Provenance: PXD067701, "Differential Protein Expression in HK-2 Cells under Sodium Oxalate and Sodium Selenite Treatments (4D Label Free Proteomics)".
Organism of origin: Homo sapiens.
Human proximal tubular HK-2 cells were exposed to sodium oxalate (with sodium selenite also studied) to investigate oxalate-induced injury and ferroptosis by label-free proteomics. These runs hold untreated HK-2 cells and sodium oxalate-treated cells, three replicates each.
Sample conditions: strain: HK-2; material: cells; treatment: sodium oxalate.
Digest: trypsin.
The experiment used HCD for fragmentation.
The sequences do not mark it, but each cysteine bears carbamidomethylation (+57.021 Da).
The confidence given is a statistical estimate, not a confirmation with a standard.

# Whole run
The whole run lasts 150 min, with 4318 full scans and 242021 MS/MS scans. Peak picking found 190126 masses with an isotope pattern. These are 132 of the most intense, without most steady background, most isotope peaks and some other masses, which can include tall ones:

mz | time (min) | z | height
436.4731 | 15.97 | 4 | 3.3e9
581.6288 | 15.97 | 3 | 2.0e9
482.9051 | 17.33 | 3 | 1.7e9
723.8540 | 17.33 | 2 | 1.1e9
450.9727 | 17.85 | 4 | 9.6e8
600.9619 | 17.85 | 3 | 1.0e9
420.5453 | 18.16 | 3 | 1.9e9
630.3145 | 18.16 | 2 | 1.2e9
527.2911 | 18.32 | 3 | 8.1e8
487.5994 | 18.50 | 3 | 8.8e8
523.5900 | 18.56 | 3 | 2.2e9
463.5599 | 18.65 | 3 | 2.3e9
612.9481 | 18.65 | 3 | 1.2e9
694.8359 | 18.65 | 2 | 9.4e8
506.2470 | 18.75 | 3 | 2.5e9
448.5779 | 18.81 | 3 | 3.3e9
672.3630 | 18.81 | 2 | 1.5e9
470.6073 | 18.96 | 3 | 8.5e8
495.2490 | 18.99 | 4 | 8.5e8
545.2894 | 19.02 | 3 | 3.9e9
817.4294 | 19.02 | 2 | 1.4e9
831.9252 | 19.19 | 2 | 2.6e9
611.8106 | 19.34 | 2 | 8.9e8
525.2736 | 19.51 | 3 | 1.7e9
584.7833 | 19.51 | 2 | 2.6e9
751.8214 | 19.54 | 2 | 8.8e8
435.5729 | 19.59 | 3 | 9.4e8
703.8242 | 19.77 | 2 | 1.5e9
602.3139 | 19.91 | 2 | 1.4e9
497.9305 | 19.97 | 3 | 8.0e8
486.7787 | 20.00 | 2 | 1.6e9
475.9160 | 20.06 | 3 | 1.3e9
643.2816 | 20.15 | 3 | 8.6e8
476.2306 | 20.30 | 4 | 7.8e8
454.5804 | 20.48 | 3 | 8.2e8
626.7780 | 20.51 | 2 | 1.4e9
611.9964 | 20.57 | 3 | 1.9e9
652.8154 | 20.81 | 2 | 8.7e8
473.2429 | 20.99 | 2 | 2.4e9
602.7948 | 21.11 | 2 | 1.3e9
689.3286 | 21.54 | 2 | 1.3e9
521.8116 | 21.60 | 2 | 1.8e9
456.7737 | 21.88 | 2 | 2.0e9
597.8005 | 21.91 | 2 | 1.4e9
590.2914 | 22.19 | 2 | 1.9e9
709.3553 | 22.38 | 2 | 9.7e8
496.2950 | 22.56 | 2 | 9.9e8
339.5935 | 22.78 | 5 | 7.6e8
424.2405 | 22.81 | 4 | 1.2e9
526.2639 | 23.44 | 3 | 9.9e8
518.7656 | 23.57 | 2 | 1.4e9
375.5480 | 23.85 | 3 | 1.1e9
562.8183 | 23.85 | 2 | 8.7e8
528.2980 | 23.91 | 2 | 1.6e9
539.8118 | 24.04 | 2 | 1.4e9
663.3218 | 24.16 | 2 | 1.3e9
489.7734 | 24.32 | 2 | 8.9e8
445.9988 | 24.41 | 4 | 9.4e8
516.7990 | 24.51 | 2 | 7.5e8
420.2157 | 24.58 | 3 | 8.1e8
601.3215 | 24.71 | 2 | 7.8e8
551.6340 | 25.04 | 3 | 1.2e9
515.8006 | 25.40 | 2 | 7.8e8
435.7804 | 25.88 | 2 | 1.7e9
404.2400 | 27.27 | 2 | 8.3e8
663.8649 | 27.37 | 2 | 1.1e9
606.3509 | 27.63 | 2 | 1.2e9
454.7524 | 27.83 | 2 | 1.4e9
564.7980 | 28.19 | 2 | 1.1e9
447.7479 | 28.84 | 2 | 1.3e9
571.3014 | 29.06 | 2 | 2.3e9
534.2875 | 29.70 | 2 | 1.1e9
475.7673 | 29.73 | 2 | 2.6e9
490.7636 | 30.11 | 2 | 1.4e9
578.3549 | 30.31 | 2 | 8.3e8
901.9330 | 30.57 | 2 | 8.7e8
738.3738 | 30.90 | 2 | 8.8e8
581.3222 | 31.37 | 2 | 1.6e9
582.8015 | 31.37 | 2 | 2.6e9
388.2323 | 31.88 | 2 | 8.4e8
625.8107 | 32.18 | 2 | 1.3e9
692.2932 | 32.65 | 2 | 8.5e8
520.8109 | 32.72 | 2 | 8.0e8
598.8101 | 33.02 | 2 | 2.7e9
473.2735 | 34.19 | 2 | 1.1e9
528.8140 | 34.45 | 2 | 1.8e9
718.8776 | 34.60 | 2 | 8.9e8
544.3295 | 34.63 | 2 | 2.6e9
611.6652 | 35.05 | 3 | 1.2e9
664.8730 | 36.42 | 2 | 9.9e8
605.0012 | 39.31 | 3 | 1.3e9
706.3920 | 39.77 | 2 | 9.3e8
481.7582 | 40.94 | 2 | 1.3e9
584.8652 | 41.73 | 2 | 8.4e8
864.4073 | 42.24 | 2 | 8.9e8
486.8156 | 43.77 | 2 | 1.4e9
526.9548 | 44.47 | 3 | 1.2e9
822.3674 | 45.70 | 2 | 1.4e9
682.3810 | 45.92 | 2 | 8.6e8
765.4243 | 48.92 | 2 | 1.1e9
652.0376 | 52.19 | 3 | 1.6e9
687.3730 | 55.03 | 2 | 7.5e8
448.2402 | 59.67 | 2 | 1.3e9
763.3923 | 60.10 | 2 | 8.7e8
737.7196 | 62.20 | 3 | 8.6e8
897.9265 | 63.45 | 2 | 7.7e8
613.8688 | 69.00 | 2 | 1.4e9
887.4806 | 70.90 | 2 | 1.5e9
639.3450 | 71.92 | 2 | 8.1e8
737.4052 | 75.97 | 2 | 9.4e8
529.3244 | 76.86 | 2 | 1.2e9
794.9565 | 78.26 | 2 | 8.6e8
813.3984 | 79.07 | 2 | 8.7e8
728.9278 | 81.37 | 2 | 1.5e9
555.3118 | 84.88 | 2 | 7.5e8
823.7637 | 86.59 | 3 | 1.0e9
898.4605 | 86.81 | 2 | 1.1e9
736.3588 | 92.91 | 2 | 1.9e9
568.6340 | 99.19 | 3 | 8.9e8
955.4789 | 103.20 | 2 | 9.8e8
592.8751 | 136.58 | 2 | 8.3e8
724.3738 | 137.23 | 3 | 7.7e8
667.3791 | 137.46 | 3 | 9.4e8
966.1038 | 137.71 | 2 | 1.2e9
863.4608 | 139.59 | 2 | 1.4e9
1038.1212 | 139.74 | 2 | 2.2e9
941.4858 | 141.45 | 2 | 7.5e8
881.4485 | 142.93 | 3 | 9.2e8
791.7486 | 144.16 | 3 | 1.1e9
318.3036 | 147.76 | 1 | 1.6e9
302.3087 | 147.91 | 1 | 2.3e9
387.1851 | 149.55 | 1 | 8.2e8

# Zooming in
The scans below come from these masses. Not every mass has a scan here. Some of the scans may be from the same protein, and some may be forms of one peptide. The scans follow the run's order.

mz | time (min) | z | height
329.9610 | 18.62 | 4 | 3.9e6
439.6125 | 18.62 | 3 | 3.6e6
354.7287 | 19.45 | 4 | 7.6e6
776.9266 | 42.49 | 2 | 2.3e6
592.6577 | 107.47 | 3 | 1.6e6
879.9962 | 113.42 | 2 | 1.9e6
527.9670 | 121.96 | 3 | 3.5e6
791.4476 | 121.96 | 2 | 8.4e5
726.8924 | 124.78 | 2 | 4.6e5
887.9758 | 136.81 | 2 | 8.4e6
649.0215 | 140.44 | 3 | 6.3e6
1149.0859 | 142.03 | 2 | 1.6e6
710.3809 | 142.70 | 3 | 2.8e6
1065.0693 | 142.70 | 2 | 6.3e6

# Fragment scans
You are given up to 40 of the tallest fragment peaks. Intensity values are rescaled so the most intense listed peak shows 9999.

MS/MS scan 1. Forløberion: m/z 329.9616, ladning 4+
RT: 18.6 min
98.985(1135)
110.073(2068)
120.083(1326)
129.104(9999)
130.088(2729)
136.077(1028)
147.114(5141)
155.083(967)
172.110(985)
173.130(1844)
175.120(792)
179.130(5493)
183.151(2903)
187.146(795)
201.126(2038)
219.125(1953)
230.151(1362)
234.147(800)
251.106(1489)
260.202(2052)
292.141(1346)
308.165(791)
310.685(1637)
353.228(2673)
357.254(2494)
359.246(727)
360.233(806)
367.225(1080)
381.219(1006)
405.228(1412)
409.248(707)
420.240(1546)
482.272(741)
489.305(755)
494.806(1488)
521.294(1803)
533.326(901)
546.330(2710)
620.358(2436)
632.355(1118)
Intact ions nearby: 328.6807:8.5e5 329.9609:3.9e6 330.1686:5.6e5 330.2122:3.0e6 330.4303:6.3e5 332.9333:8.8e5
Interpretation: VTKPGHIINPIK
P(correct): 99%
Next best: none found
From: U3 small nucleolar RNA-associated protein 14 homolog A (UTP14A, Q9BVJ6)
Fragment assignments:
110.073  Imm-H
129.104  y1-H2O
130.088  y1-NH3
147.114  y1
173.130  a2
179.130  y3++
201.126  b2
260.202  y2
292.141  internal-PGH
310.685  b6++
357.254  y3
367.225  b7++
405.228  internal-PGHI
409.248  b4-NH3
420.240  internal-KPGH
494.806  y9++
620.358  b6
632.355  internal-PGHIIN

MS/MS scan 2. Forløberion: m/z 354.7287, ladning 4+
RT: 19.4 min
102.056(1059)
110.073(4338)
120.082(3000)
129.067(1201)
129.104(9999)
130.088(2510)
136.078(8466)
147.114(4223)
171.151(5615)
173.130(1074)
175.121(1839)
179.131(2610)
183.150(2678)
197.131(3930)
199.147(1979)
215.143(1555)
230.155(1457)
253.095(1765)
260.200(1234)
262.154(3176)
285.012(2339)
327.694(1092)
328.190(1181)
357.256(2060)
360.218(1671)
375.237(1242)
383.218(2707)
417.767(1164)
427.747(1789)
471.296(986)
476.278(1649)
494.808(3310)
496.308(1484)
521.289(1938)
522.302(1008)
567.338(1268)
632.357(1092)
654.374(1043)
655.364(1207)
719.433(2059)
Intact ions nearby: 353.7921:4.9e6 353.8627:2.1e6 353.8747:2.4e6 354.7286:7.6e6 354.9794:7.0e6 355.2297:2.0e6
Against scan 1, the neutral mass is about 99.07 Da heavier. The peaks in common include scan 1's y1, y2, y3, y3++ and y9++. Moved by the same mass, divided by the ion's charge: scan 1's b6 to 719.433 (b7 here), b6++ to 360.218 (b7++ here).
Interpretation: VVTKPGHIINPIK
P(correct): 99%
Next best: none found
From: U3 small nucleolar RNA-associated protein 14 homolog A (UTP14A, Q9BVJ6)
Fragment assignments:
110.073  Imm-H
129.104  y1-H2O
130.088  y1-NH3
147.114  y1
171.151  a2
179.131  y3++
199.147  b2
260.200  y2
357.256  y3
360.218  b7++
417.767  y7++
471.296  y4
494.808  y9++
632.357  internal-PGHIIN
719.433  b7

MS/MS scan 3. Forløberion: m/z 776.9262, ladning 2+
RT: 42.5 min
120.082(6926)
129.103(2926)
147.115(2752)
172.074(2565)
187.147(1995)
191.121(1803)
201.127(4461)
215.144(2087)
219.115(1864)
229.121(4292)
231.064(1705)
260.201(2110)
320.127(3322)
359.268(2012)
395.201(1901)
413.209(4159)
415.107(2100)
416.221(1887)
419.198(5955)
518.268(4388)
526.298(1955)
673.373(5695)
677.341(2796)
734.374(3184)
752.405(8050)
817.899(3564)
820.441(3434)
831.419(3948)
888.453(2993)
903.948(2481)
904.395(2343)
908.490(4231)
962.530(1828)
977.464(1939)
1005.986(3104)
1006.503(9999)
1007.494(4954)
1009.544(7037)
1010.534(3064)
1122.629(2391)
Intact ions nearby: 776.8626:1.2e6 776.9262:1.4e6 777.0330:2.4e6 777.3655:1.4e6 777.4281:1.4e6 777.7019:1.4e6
Interpretation: DITTLTGVPEEHIK
P(correct): 99%
Next best: none found
From: NADH dehydrogenase [ubiquinone] iron-sulfur protein 4, mitochondrial (NDUFS4, O43181)
Fragment assignments:
129.103  y1-H2O
147.115  y1
201.127  a2
229.121  b2
260.201  y2
413.209  b4-H2O
526.298  y4
752.405  y6
908.490  y8
1009.544  y9
1122.629  y10

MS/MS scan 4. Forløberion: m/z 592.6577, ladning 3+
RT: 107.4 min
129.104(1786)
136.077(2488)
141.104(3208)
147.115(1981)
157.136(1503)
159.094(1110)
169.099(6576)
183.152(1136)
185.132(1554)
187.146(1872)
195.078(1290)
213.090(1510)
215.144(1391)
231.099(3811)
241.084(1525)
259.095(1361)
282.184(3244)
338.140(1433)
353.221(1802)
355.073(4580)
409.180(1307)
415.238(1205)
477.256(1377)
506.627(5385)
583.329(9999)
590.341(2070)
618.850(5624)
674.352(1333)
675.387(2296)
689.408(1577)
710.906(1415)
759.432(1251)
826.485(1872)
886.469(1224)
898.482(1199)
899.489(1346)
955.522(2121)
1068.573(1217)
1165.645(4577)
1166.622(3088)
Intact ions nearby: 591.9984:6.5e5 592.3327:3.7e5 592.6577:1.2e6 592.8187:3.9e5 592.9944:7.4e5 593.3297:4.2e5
Interpretation: EEPAIAPIEHVLSGWK
P(correct): 99%
Next best: none found
From: U3 small nucleolar RNA-associated protein 14 homolog A (UTP14A, Q9BVJ6)
Fragment assignments:
129.104  y1-H2O
141.104  internal-PA-CO
147.115  y1
157.136  internal-AI-CO
159.094  Imm-W
169.099  internal-PA
185.132  internal-AI
231.099  a2
241.084  b2-H2O
259.095  b2
282.184  internal-PAI
338.140  b3-H2O
353.221  internal-PAIA
409.180  b4-H2O
477.256  y4
506.627  y14+++
583.329  y10++
590.341  y5
618.850  y11++
675.387  y12++
689.408  y6
710.906  y13++
759.432  y14++
955.522  y8
1068.573  y9
1165.645  y10

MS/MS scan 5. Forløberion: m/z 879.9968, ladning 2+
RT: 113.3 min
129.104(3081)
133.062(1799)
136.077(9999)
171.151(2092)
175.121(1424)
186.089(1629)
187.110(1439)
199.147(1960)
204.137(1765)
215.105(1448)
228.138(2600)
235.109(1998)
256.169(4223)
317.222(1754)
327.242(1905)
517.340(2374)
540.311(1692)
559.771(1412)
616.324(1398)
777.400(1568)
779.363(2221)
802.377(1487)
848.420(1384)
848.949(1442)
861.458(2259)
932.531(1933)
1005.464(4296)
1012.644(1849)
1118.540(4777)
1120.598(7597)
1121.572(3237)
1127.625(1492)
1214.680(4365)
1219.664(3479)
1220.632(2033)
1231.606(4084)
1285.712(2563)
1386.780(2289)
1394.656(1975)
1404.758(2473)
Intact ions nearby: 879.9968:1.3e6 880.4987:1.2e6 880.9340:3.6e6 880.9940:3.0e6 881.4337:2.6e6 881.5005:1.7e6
Interpretation: VVGVGQVGMACAISILGK
P(correct): 99%
Next best: none found
From: L-lactate dehydrogenase B chain (LDHB, P07195)
Fragment assignments:
129.104  y1-H2O
171.151  a2
187.110  y2-NH3
199.147  b2
204.137  y2
256.169  b3
317.222  y3
517.340  y5
932.531  y9
1120.598  y11
1219.664  y12
1404.758  y14

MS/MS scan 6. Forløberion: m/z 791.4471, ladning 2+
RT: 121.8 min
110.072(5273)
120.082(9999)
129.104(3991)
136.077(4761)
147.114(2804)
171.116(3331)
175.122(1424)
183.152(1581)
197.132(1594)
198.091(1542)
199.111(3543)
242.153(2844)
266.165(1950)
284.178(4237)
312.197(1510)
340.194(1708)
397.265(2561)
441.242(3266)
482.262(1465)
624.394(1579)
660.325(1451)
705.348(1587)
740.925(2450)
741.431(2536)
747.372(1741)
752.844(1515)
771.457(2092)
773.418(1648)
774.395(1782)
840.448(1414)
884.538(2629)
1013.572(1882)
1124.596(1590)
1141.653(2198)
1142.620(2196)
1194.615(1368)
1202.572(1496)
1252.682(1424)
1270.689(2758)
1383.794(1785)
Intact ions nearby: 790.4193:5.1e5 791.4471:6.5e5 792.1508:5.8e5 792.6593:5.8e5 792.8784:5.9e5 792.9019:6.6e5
Interpretation: TPLEQEIFNLLHK
P(correct): 99%
Next best: none found
From: U3 small nucleolar RNA-associated protein 14 homolog A (UTP14A, Q9BVJ6) (or a close relative)
Fragment assignments:
110.072  Imm-H
120.082  Imm-F
129.104  y1-H2O
147.114  y1
171.116  a2
199.111  b2
266.165  y2-H2O
284.178  y2
312.197  b3
340.194  internal-PLE
397.265  y3
441.242  b4
624.394  y5
740.925  y12++
741.431  y12++ iso1
771.457  y6
884.538  y7
1013.572  y8
1141.653  y9
1252.682  y10-H2O
1270.689  y10
1383.794  y11

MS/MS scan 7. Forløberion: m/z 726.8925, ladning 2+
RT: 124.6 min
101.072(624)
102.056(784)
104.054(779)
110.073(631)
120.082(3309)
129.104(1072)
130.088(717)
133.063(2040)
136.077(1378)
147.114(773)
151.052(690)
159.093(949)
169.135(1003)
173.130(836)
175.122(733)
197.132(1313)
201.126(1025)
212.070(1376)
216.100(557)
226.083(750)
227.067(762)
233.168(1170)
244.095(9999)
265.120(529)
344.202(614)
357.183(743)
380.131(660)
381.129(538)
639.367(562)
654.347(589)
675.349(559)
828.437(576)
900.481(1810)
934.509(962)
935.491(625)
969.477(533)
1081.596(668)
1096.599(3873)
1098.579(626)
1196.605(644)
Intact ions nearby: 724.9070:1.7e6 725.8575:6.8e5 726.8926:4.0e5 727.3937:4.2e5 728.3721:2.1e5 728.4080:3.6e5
Interpretation: DQIPVFVTMFQK
P(correct): 80%
Next best: none found
From: Transmembrane glycoprotein NMB (GPNMB, Q14956), if the peptide is right
Fragment assignments:
101.072  Imm-Q
104.054  Imm-M
120.082  Imm-F
129.104  y1-H2O
130.088  y1-NH3
147.114  y1
169.135  internal-PV-CO
173.130  internal-VT-CO
197.132  internal-PV
201.126  internal-VT
216.100  a2
226.083  b2-H2O
227.067  b2-NH3
244.095  b2
344.202  internal-PVF
357.183  b3
1096.599  y9

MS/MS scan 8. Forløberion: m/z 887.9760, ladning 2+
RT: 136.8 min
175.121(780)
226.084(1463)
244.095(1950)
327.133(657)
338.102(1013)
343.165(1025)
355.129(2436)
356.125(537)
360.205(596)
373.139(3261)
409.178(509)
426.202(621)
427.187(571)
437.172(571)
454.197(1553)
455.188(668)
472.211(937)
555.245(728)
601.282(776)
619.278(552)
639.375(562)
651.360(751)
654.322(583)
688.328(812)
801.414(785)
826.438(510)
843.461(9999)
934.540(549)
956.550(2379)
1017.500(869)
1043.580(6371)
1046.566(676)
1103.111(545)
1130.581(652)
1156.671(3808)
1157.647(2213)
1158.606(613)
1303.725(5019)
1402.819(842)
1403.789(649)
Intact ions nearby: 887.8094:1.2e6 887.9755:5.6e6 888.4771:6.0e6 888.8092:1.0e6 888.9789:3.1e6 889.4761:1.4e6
Interpretation: ENEVFLSLPCILNAR
P(correct): 99%
Next best: none found
From: L-lactate dehydrogenase B chain (LDHB, P07195)
Fragment assignments:
175.121  y1
226.084  b2-H2O
244.095  b2
343.165  internal-NEV
355.129  b3-H2O
360.205  y3
373.139  b3
454.197  b4-H2O
455.188  b4-NH3
472.211  b4
619.278  b5
826.438  y7-NH3
843.461  y7
956.550  y8
1043.580  y9
1156.671  y10
1303.725  y11
1402.819  y12

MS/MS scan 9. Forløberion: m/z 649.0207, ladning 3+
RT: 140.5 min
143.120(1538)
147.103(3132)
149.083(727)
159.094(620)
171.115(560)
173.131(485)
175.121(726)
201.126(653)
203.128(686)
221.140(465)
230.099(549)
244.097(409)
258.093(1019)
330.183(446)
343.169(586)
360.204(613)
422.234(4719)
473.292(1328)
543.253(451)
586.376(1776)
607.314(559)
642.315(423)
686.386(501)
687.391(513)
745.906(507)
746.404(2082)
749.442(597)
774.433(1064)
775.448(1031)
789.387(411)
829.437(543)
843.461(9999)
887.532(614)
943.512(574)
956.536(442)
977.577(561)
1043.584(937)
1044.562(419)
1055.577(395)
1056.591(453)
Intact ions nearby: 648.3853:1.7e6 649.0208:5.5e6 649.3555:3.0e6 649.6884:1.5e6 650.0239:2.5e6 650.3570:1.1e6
Relative to scan 8, the neutral mass is about 170.10 Da heavier. Recurring here: that scan's y1, y3, y7, y8 and y9. Moved by the same mass: scan 8's b3 to 543.253 (b5 here), b4 to 642.315 (b6 here), b5 to 789.387 (b7 here).
Interpretation: GIENEVFLSLPCILNAR
P(correct): 99%
Next best: none found
From: L-lactate dehydrogenase B chain (LDHB, P07195)
Fragment assignments:
143.120  a2
171.115  b2
173.131  internal-LS-CO
175.121  y1
201.126  internal-LS
230.099  internal-PC-CO
244.097  internal-EN
258.093  internal-PC
343.169  internal-NEV
360.204  y3
422.234  y7++
473.292  y4
543.253  b5
586.376  y5
642.315  b6
746.404  y6
789.387  b7
843.461  y7
956.536  y8
1043.584  y9

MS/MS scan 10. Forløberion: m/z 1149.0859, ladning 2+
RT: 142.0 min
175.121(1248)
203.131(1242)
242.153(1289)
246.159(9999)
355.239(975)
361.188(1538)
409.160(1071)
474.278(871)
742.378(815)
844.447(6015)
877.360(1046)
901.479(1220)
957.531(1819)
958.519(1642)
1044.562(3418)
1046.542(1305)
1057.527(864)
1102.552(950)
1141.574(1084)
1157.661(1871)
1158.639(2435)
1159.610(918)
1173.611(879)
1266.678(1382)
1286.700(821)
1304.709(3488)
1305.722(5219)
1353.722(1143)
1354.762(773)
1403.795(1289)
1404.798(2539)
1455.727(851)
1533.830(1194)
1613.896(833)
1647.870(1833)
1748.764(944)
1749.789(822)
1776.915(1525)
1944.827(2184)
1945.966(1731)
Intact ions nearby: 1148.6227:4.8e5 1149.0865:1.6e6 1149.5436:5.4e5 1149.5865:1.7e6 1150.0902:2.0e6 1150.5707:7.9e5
Interpretation: GMYGIENEVFLSLPCILN[+0.9840]AR
P(correct): 99%
Next best: none found
From: L-lactate dehydrogenase B chain (LDHB, P07195)
Fragment assignments:
175.121  y1
246.159  y2
361.188  y3
409.160  b4
474.278  y4
844.447  y7
877.360  b8-NH3
957.531  y8
1044.562  y9
1046.542  y18-NH3++
1157.661  y10
1286.700  y11-H2O
1304.709  y11
1305.722  y11 iso1
1403.795  y12

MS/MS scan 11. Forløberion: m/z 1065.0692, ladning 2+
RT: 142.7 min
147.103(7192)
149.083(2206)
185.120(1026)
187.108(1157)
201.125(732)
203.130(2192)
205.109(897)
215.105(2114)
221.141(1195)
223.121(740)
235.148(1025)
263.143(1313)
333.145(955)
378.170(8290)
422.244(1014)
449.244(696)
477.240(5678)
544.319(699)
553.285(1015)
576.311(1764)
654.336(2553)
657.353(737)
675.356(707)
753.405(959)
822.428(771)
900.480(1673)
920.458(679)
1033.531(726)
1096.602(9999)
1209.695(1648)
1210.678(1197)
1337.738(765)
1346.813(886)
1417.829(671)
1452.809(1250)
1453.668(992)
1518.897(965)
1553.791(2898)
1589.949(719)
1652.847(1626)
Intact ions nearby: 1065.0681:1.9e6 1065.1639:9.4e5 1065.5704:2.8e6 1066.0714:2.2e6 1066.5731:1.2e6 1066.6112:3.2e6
Interpretation: DVYVVTDQIPVFVTMFQK
P(correct): 99%
Next best: none found
From: Transmembrane glycoprotein NMB (GPNMB, Q14956)
Fragment assignments:
187.108  a2
201.125  internal-VT
215.105  b2
235.148  internal-VY-CO
263.143  internal-VY
378.170  b3
422.244  y3
449.244  a4
477.240  b4
544.319  internal-PVFVT
553.285  y4
576.311  b5
654.336  y5
675.356  internal-PVFVTM
753.405  y6
900.480  y7
920.458  b8
1033.531  b9
1096.602  y9
1209.695  y10
1337.738  y11

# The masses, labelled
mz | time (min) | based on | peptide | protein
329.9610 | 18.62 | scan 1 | VTKPGHIINPIK | UTP14A
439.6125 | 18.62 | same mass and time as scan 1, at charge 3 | VTKPGHIINPIK | UTP14A
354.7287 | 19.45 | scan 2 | VVTKPGHIINPIK | UTP14A
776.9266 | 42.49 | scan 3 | DITTLTGVPEEHIK | NDUFS4
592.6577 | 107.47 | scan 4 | EEPAIAPIEHVLSGWK | UTP14A
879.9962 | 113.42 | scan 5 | VVGVGQVGMACAISILGK | LDHB
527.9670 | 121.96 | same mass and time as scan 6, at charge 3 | TPLEQEIFNLLHK | UTP14A (or a close relative)
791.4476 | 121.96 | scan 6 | TPLEQEIFNLLHK | UTP14A (or a close relative)
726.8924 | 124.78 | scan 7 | DQIPVFVTMFQK (uncertain) | GPNMB, if the peptide is right
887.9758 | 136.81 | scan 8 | ENEVFLSLPCILNAR | LDHB
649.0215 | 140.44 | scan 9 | GIENEVFLSLPCILNAR | LDHB
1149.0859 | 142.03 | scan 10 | GMYGIENEVFLSLPCILN[+0.9840]AR | LDHB
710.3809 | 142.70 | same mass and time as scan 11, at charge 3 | DVYVVTDQIPVFVTMFQK | GPNMB
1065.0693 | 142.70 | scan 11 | DVYVVTDQIPVFVTMFQK | GPNMB

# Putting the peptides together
- Scans 1, 2, 4 and 6: 4 peptides of U3 small nucleolar RNA-associated protein 14 homolog A (UTP14A, Q9BVJ6). These scans cover residues 164-179, 182-194 and 721-733 of its 771 residues. 1 of the peptides could also come from a close relative.
- Scans 5, 8, 9 and 10: 4 peptides of L-lactate dehydrogenase B chain (LDHB, P07195). These scans cover residues 26-43 and 280-299 of its 334 residues.